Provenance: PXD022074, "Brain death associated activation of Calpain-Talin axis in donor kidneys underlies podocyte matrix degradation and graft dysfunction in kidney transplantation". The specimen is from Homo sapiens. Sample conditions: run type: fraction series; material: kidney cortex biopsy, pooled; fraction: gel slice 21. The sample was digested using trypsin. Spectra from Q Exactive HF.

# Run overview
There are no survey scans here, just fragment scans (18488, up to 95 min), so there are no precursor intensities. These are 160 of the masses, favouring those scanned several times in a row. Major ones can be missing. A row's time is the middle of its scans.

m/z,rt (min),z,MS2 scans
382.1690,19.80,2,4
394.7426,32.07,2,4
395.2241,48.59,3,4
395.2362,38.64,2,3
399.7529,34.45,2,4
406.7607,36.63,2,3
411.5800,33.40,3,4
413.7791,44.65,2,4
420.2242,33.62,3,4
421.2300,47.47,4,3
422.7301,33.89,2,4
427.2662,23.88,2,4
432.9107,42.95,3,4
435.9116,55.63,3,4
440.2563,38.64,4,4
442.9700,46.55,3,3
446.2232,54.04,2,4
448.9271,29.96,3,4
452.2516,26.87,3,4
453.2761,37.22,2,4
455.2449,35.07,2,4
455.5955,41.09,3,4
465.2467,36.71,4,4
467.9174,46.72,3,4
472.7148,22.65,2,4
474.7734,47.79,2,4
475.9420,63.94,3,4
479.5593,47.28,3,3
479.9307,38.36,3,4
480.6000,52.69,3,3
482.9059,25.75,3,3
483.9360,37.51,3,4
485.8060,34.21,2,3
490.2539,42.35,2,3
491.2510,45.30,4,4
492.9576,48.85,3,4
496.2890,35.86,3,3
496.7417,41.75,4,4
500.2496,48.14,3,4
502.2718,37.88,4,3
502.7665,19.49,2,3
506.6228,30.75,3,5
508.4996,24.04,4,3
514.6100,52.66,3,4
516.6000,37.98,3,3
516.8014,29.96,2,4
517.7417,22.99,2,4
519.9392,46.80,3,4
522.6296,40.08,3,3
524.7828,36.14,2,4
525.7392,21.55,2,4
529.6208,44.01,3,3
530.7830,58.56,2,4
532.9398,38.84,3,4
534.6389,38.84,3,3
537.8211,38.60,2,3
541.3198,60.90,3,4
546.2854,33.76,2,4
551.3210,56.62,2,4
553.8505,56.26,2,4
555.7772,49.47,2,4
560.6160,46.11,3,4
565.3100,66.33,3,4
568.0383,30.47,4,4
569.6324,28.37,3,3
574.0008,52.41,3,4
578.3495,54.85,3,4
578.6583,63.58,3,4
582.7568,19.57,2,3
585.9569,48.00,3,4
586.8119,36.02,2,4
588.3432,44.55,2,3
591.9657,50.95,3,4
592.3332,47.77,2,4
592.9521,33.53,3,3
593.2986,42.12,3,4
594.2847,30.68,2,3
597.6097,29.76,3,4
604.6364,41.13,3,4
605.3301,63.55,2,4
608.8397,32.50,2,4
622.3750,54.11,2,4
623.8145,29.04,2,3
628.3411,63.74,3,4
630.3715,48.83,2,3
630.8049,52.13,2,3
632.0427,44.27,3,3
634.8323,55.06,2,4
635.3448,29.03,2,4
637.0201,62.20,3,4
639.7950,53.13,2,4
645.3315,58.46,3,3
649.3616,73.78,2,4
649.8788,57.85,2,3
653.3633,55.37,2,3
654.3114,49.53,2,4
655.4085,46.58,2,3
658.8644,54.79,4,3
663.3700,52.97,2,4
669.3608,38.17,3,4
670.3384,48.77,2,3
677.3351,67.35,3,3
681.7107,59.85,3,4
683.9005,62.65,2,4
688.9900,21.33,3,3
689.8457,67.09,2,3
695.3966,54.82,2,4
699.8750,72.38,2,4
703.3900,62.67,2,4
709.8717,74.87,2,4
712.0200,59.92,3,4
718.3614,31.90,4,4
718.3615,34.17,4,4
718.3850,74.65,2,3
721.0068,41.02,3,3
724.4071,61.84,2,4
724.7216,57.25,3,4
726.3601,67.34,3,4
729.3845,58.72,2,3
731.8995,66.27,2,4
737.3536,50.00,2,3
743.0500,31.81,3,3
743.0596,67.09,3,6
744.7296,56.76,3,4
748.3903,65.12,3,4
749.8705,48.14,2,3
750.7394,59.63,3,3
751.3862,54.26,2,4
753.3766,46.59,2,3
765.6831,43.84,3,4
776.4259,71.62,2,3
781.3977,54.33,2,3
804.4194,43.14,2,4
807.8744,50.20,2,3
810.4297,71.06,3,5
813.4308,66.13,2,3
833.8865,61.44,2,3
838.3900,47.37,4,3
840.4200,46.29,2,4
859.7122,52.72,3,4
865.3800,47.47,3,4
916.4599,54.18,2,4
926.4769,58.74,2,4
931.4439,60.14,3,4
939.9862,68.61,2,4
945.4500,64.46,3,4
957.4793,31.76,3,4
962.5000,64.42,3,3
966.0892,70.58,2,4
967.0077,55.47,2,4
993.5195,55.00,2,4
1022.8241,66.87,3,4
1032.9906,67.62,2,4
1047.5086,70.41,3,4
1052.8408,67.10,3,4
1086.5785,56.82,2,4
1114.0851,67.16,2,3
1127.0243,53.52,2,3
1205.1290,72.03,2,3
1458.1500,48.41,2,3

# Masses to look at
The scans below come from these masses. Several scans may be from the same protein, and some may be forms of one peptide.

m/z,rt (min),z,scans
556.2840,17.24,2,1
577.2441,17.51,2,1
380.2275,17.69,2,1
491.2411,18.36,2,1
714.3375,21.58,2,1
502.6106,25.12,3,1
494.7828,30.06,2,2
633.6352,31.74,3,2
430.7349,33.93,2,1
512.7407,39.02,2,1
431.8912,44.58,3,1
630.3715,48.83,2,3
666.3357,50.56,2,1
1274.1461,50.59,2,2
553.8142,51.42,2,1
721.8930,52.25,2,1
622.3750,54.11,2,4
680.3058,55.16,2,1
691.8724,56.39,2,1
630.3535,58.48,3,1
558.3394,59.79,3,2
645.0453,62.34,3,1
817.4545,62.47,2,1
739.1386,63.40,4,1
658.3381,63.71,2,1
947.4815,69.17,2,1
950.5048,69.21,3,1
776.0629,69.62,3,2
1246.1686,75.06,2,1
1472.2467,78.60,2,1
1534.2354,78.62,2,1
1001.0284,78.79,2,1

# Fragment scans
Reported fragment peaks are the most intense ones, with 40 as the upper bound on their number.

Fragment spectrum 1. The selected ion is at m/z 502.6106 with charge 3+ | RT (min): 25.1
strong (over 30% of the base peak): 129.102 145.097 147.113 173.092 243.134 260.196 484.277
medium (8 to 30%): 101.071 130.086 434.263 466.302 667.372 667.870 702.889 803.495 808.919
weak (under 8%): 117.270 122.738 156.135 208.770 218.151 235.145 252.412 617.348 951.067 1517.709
Candidates, best first:
- TATADDKKLQSSLK [almost certain, 99%]
Source protein: Transcription factor BTF3 homolog 4 (BTF3L4, Q96K17)
Annotated peaks: imm(Q) 101.071; y1-H2O 129.102; y1-NH3 130.086; a2 145.097; y1 147.113; b2 173.092; y2 260.196; y4 434.263; y8++ 466.302; y12++ 667.372; y12++ M+1 667.870; y13++ 702.889; y7 803.495

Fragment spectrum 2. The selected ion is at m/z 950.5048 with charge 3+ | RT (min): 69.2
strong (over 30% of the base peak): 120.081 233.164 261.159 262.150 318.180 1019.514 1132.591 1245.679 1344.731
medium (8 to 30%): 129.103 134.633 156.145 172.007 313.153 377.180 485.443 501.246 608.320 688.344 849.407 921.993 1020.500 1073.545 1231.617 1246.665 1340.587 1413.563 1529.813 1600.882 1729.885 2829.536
Candidates, best first:
- FLGATTDTTVLEANAVLLGIQESKDSR [almost certain, 99%]
Source protein: Small ribosomal subunit protein bS1m (MRPS28, Q9Y2Q9)
Annotated peaks: imm(F) 120.081; a2 233.164; b2 261.159; y2 262.150; b3 318.180; y3 377.180; y9-H2O++ 501.246; b7-H2O 688.344; y7 849.407; y17++ 921.993; y9 1019.514; y10 1132.591; b12-H2O 1231.617; y11 1245.679; y12 1344.731; y14 1529.813; y15 1600.882; y16 1729.885

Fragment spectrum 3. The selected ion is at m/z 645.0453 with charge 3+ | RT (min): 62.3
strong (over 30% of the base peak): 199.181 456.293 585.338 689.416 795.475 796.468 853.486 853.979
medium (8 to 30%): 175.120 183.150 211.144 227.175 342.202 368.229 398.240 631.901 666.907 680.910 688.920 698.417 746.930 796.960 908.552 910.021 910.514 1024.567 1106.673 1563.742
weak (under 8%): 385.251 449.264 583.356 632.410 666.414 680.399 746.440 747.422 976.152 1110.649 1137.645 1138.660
Candidates, best first:
- LLDVDN[Deamidated]RVVLPIEAPIR [almost certain, 98%]
Source protein: Cytochrome c oxidase subunit 2 (MT-CO2, P00403)
Annotated peaks: y1 175.120; internal-LP-CO 183.150; a2 199.181; internal-LP 211.144; b2 227.175; b3 342.202; y3-NH3 368.229; y3 385.251; y7++ 398.240; y4 456.293; y5 585.338; y11++ 631.901; y6-H2O 680.399; y12-NH3++ 680.910; y12++ 689.416; y6 698.417; y13++ 746.930; y7 795.475; y14++ 796.468; y15++ 853.979; y8 908.552; y16++ 910.514; y10 1106.673; a10 1110.649; b10 1138.660

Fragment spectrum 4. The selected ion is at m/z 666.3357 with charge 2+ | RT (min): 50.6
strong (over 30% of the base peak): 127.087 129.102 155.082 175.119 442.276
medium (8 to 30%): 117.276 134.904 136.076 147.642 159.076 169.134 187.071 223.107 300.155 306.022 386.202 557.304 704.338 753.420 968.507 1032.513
Candidates, best first:
- DALSQLM[Oxidation]N[Deamidated]GPIR [almost certain, 99%]
Source protein: Retinoid-inducible serine carboxypeptidase (SCPEP1, Q9HB40)
Annotated peaks: internal-GP-CO 127.087; internal-GP 155.082; a2 159.076; y1 175.119; b2 187.071; b3 300.155; y4 442.276; y5 557.304; y6 704.338; y7-CH4SO 753.420; y9 1032.513

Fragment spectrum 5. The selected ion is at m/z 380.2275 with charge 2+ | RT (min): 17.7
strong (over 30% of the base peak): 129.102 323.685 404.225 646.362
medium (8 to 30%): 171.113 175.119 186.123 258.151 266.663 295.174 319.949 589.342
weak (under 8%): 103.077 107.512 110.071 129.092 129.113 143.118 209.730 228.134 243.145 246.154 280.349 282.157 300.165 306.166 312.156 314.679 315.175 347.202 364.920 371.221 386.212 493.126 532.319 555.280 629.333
Candidates, best first:
- IGGKGTAR [almost certain, 99%]
Source protein: Transcription factor BTF3 (BTF3, P20290) (or a close relative)
Annotated peaks: imm(R) 129.113; a2 143.118; b2 171.113; y1 175.119; internal-GK 186.123; b3 228.134; internal-GGK 243.145; y2 246.154; y5-NH3++ 258.151; y5++ 266.663; y6++ 295.174; internal-GGKG 300.165; y7-H2O++ 314.679; y7-NH3++ 315.175; y7++ 323.685; y3 347.202; p-H2O++ 371.221; y4-H2O 386.212; y4 404.225; y5 532.319; y6 589.342; y7-NH3 629.333; y7 646.362

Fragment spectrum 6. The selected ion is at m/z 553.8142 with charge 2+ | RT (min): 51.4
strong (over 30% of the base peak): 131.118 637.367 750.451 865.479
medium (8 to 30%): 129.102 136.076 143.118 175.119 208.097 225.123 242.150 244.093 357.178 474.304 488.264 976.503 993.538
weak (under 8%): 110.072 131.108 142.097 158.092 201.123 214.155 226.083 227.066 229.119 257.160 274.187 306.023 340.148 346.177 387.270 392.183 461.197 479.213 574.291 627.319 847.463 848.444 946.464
Candidates, best first:
- LQDLYSIVR [almost certain, 99%]
Source protein: Collagen alpha-1(XVIII) chain (COL18A1, P39060)
Annotated peaks: imm(Y) 136.076; y1-NH3 158.092; y1 175.119; internal-SI 201.123; a2 214.155; b2-NH3 225.123; internal-DL 229.119; b2 242.150; internal-QD 244.093; y2-NH3 257.160; y2 274.187; b3-NH3 340.148; b3 357.178; y3 387.270; internal-DLY 392.183; y4 474.304; internal-DLYS 479.213; y8-H2O++ 488.264; y5 637.367; y6 750.451; y7-H2O 847.463; y7-NH3 848.444; y7 865.479; y8-NH3 976.503; y8 993.538

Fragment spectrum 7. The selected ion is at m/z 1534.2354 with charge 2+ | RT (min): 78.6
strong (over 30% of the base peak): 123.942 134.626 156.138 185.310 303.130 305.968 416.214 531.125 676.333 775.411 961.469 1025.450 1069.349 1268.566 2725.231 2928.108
Candidates, best first:
- STNLLAAETASLEEQLQGWGEVM[Oxidation]LM[Oxidation]ADK [about even, 60%]
Source protein: ADP-ribosylation factor-like protein 6-interacting protein 1 (ARL6IP1, Q15041), if the peptide is right
Annotated peaks: b3 303.130; b4 416.214; y6-CH4SO 676.333; y9-CH4SO 961.469; y9 1025.450; y11 1268.566

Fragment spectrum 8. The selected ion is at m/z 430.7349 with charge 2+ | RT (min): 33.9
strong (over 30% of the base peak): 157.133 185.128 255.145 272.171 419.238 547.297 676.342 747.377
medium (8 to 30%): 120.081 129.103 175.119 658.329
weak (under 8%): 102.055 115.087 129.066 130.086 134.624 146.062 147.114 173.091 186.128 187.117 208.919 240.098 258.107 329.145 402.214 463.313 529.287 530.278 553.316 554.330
Candidates, best first:
- LAEQFPR [almost certain, 99%]
Source protein: Transcription factor BTF3 homolog 4 (BTF3L4, Q96K17)
Annotated peaks: imm(E) 102.055; imm(F) 120.081; a2 157.133; y1 175.119; b2 185.128; internal-EQ-H2O 240.098; y2-NH3 255.145; internal-EQ 258.107; y2 272.171; internal-AEQ 329.145; y3-NH3 402.214; y3 419.238; y4-H2O 529.287; y4 547.297; y5-H2O 658.329; y5 676.342; y6 747.377

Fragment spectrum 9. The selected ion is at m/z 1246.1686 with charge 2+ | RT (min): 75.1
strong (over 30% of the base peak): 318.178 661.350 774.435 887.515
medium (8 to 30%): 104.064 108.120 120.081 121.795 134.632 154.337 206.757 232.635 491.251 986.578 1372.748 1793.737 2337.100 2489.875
Relative to scan 2, this peptide measures about 358.17 Da lighter. Shared peaks include scan 2's b3. Shifted by that mass: scan 2's y9 to 661.350 (y6 here), y10 to 774.435 (y7 here), y11 to 887.515 (y8 here), y12 to 986.578 (y9 here).
Candidates, best first:
- FLGATTDTTVLEANAVLLGIQESK [highly likely, 90%]
Source protein: Small ribosomal subunit protein bS1m (MRPS28, Q9Y2Q9)
Annotated peaks: imm(F) 120.081; b3 318.178; y4 491.251; y6 661.350; y7 774.435; y8 887.515; y9 986.578

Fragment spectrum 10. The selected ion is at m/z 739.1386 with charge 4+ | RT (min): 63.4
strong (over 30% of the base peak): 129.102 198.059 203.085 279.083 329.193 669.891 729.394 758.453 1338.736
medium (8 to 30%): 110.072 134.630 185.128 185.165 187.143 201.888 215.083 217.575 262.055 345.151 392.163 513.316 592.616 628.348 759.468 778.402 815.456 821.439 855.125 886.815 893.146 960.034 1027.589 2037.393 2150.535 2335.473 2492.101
Candidates, best first:
- MM[Oxidation]ITSQDVLHSWAVPTLGLKTDAIPGR [more likely than not, 75%]
- M[Oxidation]MITSQDVLHSWAVPTLGLKTDAIPGR [less likely, 15%]
Too few site-determining ions to place the modification firmly.
Source protein: Cytochrome c oxidase subunit 2 (MT-CO2, P00403)
Annotated peaks (best match): imm(H) 110.072; b2-CH4SO 215.083; b2 279.083; y3 329.193; b3 392.163; y5 513.316; y6 628.348; y13++ 669.891; y7 729.394; y18++ 960.034; y10 1027.589

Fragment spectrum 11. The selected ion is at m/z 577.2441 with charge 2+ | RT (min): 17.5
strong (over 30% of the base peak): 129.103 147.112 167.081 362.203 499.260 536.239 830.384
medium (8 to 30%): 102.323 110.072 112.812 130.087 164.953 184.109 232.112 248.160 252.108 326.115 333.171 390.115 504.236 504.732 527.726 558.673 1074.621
Candidates, best first:
- QMM[Oxidation]TM[Oxidation]HNTK [more likely than not, 65%]
- QM[Oxidation]MTM[Oxidation]HNTK [less likely, 20%]
- QM[Oxidation]M[Oxidation]TMHNTK [less likely, 10%]
Too few site-determining ions to place the modification firmly.
Source protein: ATP synthase F(0) complex subunit a (MT-ATP6, P00846)
Annotated peaks (best match): imm(H) 110.072; y1-H2O 129.103; y1-NH3 130.087; y1 147.112; a2 232.112; y2 248.160; y3 362.203; b3-NH3 390.115; y4 499.260; y7-CH4SO 830.384

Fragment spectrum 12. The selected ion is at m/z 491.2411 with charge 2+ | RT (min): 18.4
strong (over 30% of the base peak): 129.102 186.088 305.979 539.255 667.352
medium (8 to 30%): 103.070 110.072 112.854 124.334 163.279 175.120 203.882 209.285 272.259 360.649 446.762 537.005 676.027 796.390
Candidates, best first:
- GGAEKNSYR [almost certain, 99%]
Source protein: BRI3-binding protein (BRI3BP, Q8WY22)
Annotated peaks: y1 175.120; b3 186.088; y4 539.255; y5 667.352; y6 796.390

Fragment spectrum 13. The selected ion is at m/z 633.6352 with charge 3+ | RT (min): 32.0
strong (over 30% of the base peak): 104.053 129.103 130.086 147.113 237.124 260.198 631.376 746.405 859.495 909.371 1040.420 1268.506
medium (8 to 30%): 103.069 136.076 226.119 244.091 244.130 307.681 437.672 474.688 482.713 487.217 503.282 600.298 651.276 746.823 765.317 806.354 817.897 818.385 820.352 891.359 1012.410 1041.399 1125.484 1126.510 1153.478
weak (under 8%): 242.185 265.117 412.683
Candidates, best first:
- TYDRDNSGMIDKNELK [almost certain, 99%]
Source protein: Programmed cell death protein 6 (PDCD6, O75340)
Annotated peaks: imm(M) 104.053; y1-H2O 129.103; y1-NH3 130.086; imm(Y) 136.076; y1 147.113; a2 237.124; y2-H2O 242.185; internal-NE 244.091; internal-DK 244.130; y2 260.198; b2 265.117; y5-NH3++ 307.681; internal-DKNE 487.217; y4 503.282; y5 631.376; b5 651.276; y6 746.405; b13-H2O++ 746.823; b6 765.317; y14++ 817.897; b14++ 820.352; y7 859.495; b8-H2O 891.359; b8 909.371; a9 1012.410; b9 1040.420; b10 1153.478; b11 1268.506

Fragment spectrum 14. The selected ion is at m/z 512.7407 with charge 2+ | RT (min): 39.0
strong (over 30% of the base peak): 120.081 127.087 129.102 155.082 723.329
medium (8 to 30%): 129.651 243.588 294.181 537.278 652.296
Candidates, best first:
- GPFADENFK [almost certain, 99%]
Source protein: Peptidyl-prolyl cis-trans isomerase H (PPIH, O43447)
Annotated peaks: imm(F) 120.081; a2 127.087; y1-H2O 129.102; b2 155.082; y2 294.181; y5 652.296; y6 723.329

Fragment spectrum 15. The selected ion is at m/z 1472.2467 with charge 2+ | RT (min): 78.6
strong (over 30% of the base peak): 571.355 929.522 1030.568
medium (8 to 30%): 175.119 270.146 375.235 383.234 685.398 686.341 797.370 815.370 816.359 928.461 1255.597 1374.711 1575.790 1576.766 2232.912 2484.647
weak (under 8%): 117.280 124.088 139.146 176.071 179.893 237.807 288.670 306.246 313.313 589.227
Candidates, best first:
- [Delta:H(2)C(2)]-SGVISDTELQQALSNGTWTPFNPVTVR [highly likely, 90%]
Source protein: Programmed cell death protein 6 (PDCD6, O75340)
Annotated peaks: y1 175.119; b3 270.146; y3 375.235; b4 383.234; y5 571.355; y6 685.398; b7 686.341; b8-H2O 797.370; b8 815.370; b9 928.461; y8 929.522; y9 1030.568; b12 1255.597; y12 1374.711; y14 1575.790

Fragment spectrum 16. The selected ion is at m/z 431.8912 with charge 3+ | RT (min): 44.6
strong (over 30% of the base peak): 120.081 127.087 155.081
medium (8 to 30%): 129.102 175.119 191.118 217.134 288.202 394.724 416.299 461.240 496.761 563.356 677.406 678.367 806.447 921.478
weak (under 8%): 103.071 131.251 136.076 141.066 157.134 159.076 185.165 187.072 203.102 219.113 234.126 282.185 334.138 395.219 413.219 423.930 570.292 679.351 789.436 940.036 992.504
Compared with scan 14, this peptide measures about 269.18 Da heavier. The peaks in common include scan 14's b2. Moved by the same mass: that scan's y2 to 563.356 (y4 here), y5 to 921.478 (y7 here), y6 to 992.504 (y8 here).
Candidates, best first:
- GPFADENFKLR [almost certain, 99%]
Source protein: Peptidyl-prolyl cis-trans isomerase H (PPIH, O43447)
Annotated peaks: imm(F) 120.081; a2 127.087; b2 155.081; internal-AD-CO 159.076; y1 175.119; internal-AD 187.072; internal-FA-CO 191.118; internal-FA 219.113; y4++ 282.185; y2 288.202; internal-FAD 334.138; y6-H2O++ 394.724; y6-NH3++ 395.219; y3 416.299; y7++ 461.240; y8++ 496.761; y4 563.356; y9++ 570.292; y5 677.406; y6-NH3 789.436; y6 806.447; y7 921.478; y8 992.504

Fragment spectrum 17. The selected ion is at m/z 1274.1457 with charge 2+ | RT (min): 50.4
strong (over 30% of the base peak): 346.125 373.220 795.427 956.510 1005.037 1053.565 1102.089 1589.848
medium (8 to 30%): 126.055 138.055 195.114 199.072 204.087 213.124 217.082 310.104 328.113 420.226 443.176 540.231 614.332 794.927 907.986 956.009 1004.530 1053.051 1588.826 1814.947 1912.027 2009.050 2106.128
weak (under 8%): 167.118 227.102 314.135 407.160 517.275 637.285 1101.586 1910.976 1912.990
Candidates, best first:
- [Acetyl]-SSEPPPPPQPPTHQASVGLLDTPR [highly likely, 90%]
Source protein: Calcium-regulated heat-stable protein 1 (CARHSP1, Q9Y2V2)
Annotated peaks: b2-H2O 199.072; b2 217.082; internal-SEP 314.135; b3-H2O 328.113; b3 346.125; y3 373.220; internal-PPPQ 420.226; b4 443.176; internal-PPPPQ 517.275; b5 540.231; internal-PPPPPQ 614.332; b6 637.285; y15++ 794.927; y18++ 956.009; y19++ 1004.530; y20++ 1053.051; y21++ 1101.586

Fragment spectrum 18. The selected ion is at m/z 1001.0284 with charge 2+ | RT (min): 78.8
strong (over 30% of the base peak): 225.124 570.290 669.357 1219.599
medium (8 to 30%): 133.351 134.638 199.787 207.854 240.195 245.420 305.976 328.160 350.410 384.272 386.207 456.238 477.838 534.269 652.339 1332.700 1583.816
Candidates, best first:
- [Acetyl]-ISVNNVLPVFDNLMQQK [about even, 40%]
Source protein: Cathepsin D (CTSD, P07339), if the peptide is right
Annotated peaks: b2-H2O 225.124; internal-VNN 328.160; y3-NH3 386.207; b4 456.238; y4 534.269; b5 570.290; b6-NH3 652.339; b6 669.357; y10 1219.599; y11 1332.700

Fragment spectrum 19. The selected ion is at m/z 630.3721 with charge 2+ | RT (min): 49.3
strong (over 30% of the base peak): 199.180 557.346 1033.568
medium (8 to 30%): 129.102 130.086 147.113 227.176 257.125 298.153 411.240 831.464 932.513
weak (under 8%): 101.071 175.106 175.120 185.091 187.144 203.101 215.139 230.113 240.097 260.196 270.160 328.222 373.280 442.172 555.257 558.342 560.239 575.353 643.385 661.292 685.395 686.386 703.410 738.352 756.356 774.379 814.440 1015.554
Candidates, best first:
- LITTQQW[Oxidation]LIK [highly likely, 90%]
Source protein: ATP synthase F(0) complex subunit a (MT-ATP6, P00846)
Annotated peaks: imm(Q) 101.071; y1-H2O 129.102; y1-NH3 130.086; y1 147.113; internal-TT-CO 175.106; internal-TT-H2O 185.091; internal-IT-CO 187.144; a2 199.180; internal-TT 203.101; internal-IT 215.139; b2 227.176; internal-TQ 230.113; internal-QQ 257.125; y2 260.196; b3 328.222; y3 373.280; y4-H2O 557.346; y4 575.353; b6 685.395; y5-NH3 686.386; y5 703.410; y6-NH3 814.440; y6 831.464; y7 932.513; y8-H2O 1015.554; y8 1033.568

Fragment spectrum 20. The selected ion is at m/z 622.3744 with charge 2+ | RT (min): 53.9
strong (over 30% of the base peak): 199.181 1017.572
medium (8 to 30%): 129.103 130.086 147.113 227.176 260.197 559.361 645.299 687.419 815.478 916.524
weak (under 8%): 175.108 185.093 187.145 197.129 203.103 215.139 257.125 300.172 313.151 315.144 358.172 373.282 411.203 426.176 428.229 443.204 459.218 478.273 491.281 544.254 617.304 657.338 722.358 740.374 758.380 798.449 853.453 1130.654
Compared with scan 19, this peptide measures about 16.00 Da lighter. Recurring here: that scan's b2, y1, y2 and y3. Moved by the same mass: that scan's y4 to 559.361, y5 to 687.419, y6 to 815.478, y7 to 916.524, y8 to 1017.572.
Candidates, best first:
- LITTQQWLIK [almost certain, 99%]
Source protein: ATP synthase F(0) complex subunit a (MT-ATP6, P00846)
Annotated peaks: y1-H2O 129.103; y1-NH3 130.086; y1 147.113; internal-TT-CO 175.108; internal-TT-H2O 185.093; internal-IT-CO 187.145; internal-IT-H2O 197.129; a2 199.181; internal-TT 203.103; internal-IT 215.139; b2 227.176; internal-QQ 257.125; y2 260.197; internal-WL 300.172; internal-QW 315.144; internal-TQQ 358.172; y3 373.282; internal-QWL 428.229; internal-QQW 443.204; internal-TTQQ 459.218; internal-TQQW 544.254; y4 559.361; y5 687.419; y6-NH3 798.449; y6 815.478; b7-H2O 853.453; y7 916.524; y8 1017.572; y9 1130.654

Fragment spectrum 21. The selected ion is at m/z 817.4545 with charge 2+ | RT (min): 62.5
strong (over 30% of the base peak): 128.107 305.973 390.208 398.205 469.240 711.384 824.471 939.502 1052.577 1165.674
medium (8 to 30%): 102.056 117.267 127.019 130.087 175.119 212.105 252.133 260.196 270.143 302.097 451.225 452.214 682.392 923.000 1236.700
Candidates, best first:
- [Acetyl]-LNQALLDLHALGSAR [more likely than not, 75%]
Source protein: Ferritin light chain (FTL, P02792), if the peptide is right
Annotated peaks: a1 128.107; y1 175.119; b2-H2O 252.133; b2 270.143; y4 390.208; b3 398.205; b4-H2O 451.225; b4-NH3 452.214; b4 469.240; y7 711.384; y8 824.471; y9 939.502; y10 1052.577; y11 1165.674; y12 1236.700

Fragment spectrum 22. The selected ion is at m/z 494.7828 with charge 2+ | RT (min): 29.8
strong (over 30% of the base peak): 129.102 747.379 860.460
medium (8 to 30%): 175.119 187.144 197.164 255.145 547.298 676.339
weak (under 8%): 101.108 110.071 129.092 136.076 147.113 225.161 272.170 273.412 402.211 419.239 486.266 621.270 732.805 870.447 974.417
Relative to scan 8, the neutral mass is about 128.10 Da heavier. Recurring here: that scan's y1, y2, y3, y4, y5 and y6.
Candidates, best first:
- KLAEQFPR [almost certain, 99%]
Source protein: Transcription factor BTF3 homolog 4 (BTF3L4, Q96K17)
Annotated peaks: a1 101.108; y1 175.119; b2-NH3 225.161; y2-NH3 255.145; y2 272.170; y3-NH3 402.211; y3 419.239; p-NH3++ 486.266; y4 547.298; y5 676.339; y6 747.379; y7 860.460

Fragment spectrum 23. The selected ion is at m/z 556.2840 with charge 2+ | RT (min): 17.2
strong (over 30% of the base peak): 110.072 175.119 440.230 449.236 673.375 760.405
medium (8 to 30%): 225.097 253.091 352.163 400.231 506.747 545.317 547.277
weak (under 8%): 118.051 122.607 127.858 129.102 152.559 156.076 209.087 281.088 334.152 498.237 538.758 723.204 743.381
Candidates, best first:
- VDHSQNQKR [almost certain, 99%]
Source protein: N-alpha-acetyltransferase 50 (NAA50, Q9GZZ1)
Annotated peaks: imm(H) 110.072; y1 175.119; internal-HS 225.097; internal-DH 253.091; b3-H2O 334.152; b3 352.163; y7-H2O++ 440.230; y7++ 449.236; y8-NH3++ 498.237; y8++ 506.747; y4 545.317; p-H2O++ 547.277; y5 673.375; y6-NH3 743.381; y6 760.405

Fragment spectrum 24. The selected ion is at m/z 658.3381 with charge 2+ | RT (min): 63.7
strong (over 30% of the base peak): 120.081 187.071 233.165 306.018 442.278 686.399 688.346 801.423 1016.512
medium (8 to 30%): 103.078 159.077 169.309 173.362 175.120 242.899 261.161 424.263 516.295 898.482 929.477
Compared with scan 4, the neutral mass is about 16.00 Da lighter. Recurring here: that scan's b2, y1 and y4. Shifted by that mass: scan 4's y6 to 688.346, y9 to 1016.512.
Candidates, best first:
- DALSQLMN[Deamidated]GPIR [almost certain, 98%]
Source protein: Retinoid-inducible serine carboxypeptidase (SCPEP1, Q9HB40)
Annotated peaks: a2 159.077; y1 175.120; b2 187.071; y4 442.278; y6 688.346; y7 801.423; y8 929.477; y9 1016.512

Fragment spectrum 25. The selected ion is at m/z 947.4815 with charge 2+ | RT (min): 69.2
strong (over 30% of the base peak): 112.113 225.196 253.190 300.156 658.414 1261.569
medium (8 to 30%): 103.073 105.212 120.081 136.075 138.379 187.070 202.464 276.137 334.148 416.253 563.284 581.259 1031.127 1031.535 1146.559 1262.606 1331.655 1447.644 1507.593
Candidates, best first:
- [Delta:H(2)C(2)]-ILYM[Oxidation]TDEVNDPSLTIK [about even, 40%]
Source protein: Cytochrome c oxidase subunit 2 (MT-CO2, P00403), if the peptide is right
Annotated peaks: a1 112.113; imm(Y) 136.075; a2 225.196; b2 253.190; b3 416.253; b4 563.284; y6 658.414; y12 1331.655

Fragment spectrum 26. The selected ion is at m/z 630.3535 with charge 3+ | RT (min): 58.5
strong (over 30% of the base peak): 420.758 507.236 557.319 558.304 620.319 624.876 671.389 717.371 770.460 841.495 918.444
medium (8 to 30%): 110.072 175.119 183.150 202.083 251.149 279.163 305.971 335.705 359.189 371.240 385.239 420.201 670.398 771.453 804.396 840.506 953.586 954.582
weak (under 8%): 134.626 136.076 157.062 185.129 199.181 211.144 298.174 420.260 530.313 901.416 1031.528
Candidates, best first:
- QPVLHLVALNSPLSGGMR [highly likely, 90%]
Source protein: Collagen alpha-1(XVIII) chain (COL18A1, P39060)
Annotated peaks: imm(H) 110.072; y1 175.119; internal-PL-CO 183.150; internal-AL 185.129; internal-NS 202.083; internal-PL 211.144; internal-LH 251.149; b5-H2O++ 279.163; internal-SPL 298.174; b6-H2O++ 335.705; y7++ 359.189; b7-H2O++ 385.239; y4 420.201; b4-H2O 420.260; b8-H2O++ 420.758; y5 507.236; b5-H2O 557.319; b5-NH3 558.304; y6 620.319; b6-H2O 670.398; b6-NH3 671.389; y7 717.371; b7-NH3 770.460; y8 804.396; b8-H2O 840.506; b8-NH3 841.495; y9-NH3 901.416; y9 918.444; b9-H2O 953.586; b9-NH3 954.582; y10 1031.528

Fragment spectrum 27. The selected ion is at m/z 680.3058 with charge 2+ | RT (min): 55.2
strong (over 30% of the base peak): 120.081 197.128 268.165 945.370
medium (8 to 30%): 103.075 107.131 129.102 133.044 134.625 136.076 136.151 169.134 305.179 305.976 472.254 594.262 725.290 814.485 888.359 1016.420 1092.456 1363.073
Candidates, best first:
- [Delta:H(2)C(2)]-IGAFGYMEC[Carbamidomethyl]SAK [highly likely, 90%]
Source protein: Transforming protein RhoA (RHOA, P61586)
Annotated peaks: imm(F) 120.081; y1-H2O 129.102; imm(C(cam)) 133.044; imm(Y) 136.076; a2 169.134; b2 197.128; b3 268.165; y3 305.179; b5 472.254; y5 594.262; y6 725.290; y7 888.359; y8 945.370; y9 1092.456

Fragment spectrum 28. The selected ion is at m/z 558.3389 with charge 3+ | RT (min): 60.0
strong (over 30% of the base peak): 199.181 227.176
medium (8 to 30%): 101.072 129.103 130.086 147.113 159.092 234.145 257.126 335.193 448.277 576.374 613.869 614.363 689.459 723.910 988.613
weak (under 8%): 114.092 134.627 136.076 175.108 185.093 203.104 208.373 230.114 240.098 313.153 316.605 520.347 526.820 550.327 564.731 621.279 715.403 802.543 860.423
Relative to scan 20, the neutral mass is about 429.26 Da heavier. Recurring here: scan 20's b2 and y1. Shifted by that mass: scan 20's y2 to 689.459 (y6 here), y3 to 802.543 (y7 here), y4 to 988.613 (y8 here).
Candidates, best first:
- LITTQQWLIKLTSK [almost certain, 99%]
Source protein: ATP synthase F(0) complex subunit a (MT-ATP6, P00846)
Annotated peaks: imm(Q) 101.072; y1-H2O 129.103; y1-NH3 130.086; y1 147.113; y3-H2O++ 159.092; internal-TT-CO 175.108; internal-TT-H2O 185.093; a2 199.181; internal-TT 203.104; b2 227.176; internal-TQ 230.114; y2 234.145; internal-QQ 257.126; y3 335.193; y4 448.277; y9-NH3++ 550.327; y5 576.374; y10-H2O++ 613.869; y10-NH3++ 614.363; y6 689.459; y12-NH3++ 715.403; y7 802.543; y8 988.613

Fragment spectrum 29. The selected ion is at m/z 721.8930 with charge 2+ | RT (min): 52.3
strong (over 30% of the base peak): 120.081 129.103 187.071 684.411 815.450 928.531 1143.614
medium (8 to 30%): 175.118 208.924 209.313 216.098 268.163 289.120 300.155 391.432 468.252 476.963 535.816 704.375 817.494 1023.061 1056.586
Compared with scan 24, this peptide measures about 127.11 Da heavier. Recurring here: scan 24's b2. Shifted by that mass: that scan's y6 to 815.450 (y7 here), y7 to 928.531 (y8 here), y8 to 1056.586 (y9 here), y9 to 1143.614 (y10 here).
Candidates, best first:
- DALSQLMNGPIRK [almost certain, 99%]
Source protein: Retinoid-inducible serine carboxypeptidase (SCPEP1, Q9HB40)
Annotated peaks: y1-H2O 129.103; b2 187.071; internal-SQ 216.098; internal-GPI 268.163; b3 300.155; y6 684.411; y7 815.450; y8 928.531; y9 1056.586; y10 1143.614

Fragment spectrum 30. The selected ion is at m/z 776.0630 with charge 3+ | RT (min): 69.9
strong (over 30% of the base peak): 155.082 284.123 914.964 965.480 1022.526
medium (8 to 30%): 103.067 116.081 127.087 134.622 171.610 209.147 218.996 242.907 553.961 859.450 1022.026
Candidates, best first:
- GPELC[Carbamidomethyl]LEELDAAIPGSRAVGGSK [about even, 60%]
Source protein: Kinesin-like protein KIF7 (KIF7, Q2M1P5), if the peptide is right
Annotated peaks: a2 127.087; b2 155.082; b3 284.123; y19++ 965.480; y20++ 1022.026; y20++ M+1 1022.526

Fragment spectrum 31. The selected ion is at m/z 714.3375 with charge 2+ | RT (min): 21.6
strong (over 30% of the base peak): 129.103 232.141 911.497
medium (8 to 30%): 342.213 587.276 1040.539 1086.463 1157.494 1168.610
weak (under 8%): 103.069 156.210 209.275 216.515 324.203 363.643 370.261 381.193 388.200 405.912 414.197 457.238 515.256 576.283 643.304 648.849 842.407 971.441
Candidates, best first:
- AAKADEEPTPADGR [highly likely, 90%]
Source protein: Uncharacterized protein KIAA1143 (KIAA1143, Q96AT1)
Annotated peaks: y2 232.141; b4-H2O 324.203; b4 342.213; b5 457.238; y5 515.256; y12++ 643.304; y8 842.407; y9 971.441; y10 1086.463; y11 1157.494
Probably mixed in: MKQEPVKPEEGR, 2+, precursor 714.37. Ions: b3 388.200; y5 587.276; y8 911.497; y9 1040.539

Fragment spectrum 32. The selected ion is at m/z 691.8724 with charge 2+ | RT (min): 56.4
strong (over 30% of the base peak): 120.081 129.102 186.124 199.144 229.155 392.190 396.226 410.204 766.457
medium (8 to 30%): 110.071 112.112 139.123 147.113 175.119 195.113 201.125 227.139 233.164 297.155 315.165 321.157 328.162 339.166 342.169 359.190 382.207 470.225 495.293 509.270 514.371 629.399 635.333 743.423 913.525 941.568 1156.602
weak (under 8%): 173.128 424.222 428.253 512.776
Candidates, best first:
- [Delta:H(2)C(2)]-LSDQFHDILIR [more likely than not, 65%]
Source protein: Programmed cell death protein 6 (PDCD6, O75340), if the peptide is right
Annotated peaks: imm(H) 110.071; a1 112.112; imm(F) 120.081; y1 175.119; a2 199.144; b2 227.139; b3 342.169; b4 470.225; y4 514.371; y5 629.399; y6 766.457; y7 913.525; y9 1156.602

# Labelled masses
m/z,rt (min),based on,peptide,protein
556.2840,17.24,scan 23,VDHSQNQKR,NAA50
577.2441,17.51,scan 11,QMM[Oxidation]TM[Oxidation]HNTK (site uncertain),MT-ATP6
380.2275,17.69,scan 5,IGGKGTAR,BTF3 (or a close relative)
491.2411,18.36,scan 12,GGAEKNSYR,BRI3BP
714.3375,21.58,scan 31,AAKADEEPTPADGR,KIAA1143
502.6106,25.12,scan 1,TATADDKKLQSSLK,BTF3L4
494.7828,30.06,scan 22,KLAEQFPR,BTF3L4
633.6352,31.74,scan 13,TYDRDNSGMIDKNELK,PDCD6
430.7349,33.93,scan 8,LAEQFPR,BTF3L4
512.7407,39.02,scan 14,GPFADENFK,PPIH
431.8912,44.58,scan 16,GPFADENFKLR,PPIH
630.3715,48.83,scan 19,LITTQQW[Oxidation]LIK,MT-ATP6
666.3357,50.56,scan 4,DALSQLM[Oxidation]N[Deamidated]GPIR,SCPEP1
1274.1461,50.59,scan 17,[Acetyl]-SSEPPPPPQPPTHQASVGLLDTPR,CARHSP1
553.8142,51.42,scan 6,LQDLYSIVR,COL18A1
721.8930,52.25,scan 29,DALSQLMNGPIRK,SCPEP1
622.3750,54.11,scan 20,LITTQQWLIK,MT-ATP6
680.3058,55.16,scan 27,[Delta:H(2)C(2)]-IGAFGYMEC[Carbamidomethyl]SAK,RHOA
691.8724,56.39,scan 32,[Delta:H(2)C(2)]-LSDQFHDILIR (uncertain),"PDCD6, if the peptide is right"
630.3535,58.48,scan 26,QPVLHLVALNSPLSGGMR,COL18A1
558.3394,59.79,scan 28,LITTQQWLIKLTSK,MT-ATP6
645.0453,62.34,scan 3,LLDVDN[Deamidated]RVVLPIEAPIR,MT-CO2
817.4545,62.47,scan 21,[Acetyl]-LNQALLDLHALGSAR (uncertain),"FTL, if the peptide is right"
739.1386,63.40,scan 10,MM[Oxidation]ITSQDVLHSWAVPTLGLKTDAIPGR (site uncertain),MT-CO2
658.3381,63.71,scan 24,DALSQLMN[Deamidated]GPIR,SCPEP1
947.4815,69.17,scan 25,[Delta:H(2)C(2)]-ILYM[Oxidation]TDEVNDPSLTIK (only a guess),"MT-CO2, if the peptide is right"
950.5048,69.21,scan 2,FLGATTDTTVLEANAVLLGIQESKDSR,MRPS28
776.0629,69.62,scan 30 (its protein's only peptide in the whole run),GPELC[Carbamidomethyl]LEELDAAIPGSRAVGGSK (uncertain),"KIF7, if the peptide is right (rests on one peptide)"
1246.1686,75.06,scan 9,FLGATTDTTVLEANAVLLGIQESK,MRPS28
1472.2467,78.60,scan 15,[Delta:H(2)C(2)]-SGVISDTELQQALSNGTWTPFNPVTVR,PDCD6
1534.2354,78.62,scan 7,STNLLAAETASLEEQLQGWGEVM[Oxidation]LM[Oxidation]ADK (uncertain),"ARL6IP1, if the peptide is right"
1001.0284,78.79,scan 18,[Acetyl]-ISVNNVLPVFDNLMQQK (only a guess),"CTSD, if the peptide is right"

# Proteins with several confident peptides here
- Scans 1, 8 and 22: 3 peptides of Transcription factor BTF3 homolog 4 (BTF3L4, Q96K17). These scans cover residues 31-44 and 115-122 of its 158 residues.
- Scans 2 and 9: 2 peptides of Small ribosomal subunit protein bS1m (MRPS28, Q9Y2Q9). These scans cover residues 153-179 of its 187 residues.
- Scans 3 and 10: 2 peptides of Cytochrome c oxidase subunit 2 (MT-CO2, P00403). These scans cover residues 135-178 of its 227 residues. Scan 25 may belong here too.
- Scans 4, 24 and 29: 2 peptides of Retinoid-inducible serine carboxypeptidase (SCPEP1, Q9HB40). These scans cover residues 307-319 of its 452 residues.
- Scans 6 and 26: 2 peptides of Collagen alpha-1(XVIII) chain (COL18A1, P39060). These scans cover residues 1578-1595 and 1625-1633 of its 1754 residues.
- Scans 11, 19, 20 and 28: 3 peptides of ATP synthase F(0) complex subunit a (MT-ATP6, P00846). These scans cover residues 42-64 of its 226 residues.
- Scans 13 and 15: 2 peptides of Programmed cell death protein 6 (PDCD6, O75340). These scans cover residues 40-66 and 101-116 of its 191 residues. Scan 32 may belong here too.
- Scans 14 and 16: 2 peptides of Peptidyl-prolyl cis-trans isomerase H (PPIH, O43447). These scans cover residues 93-103 of its 177 residues.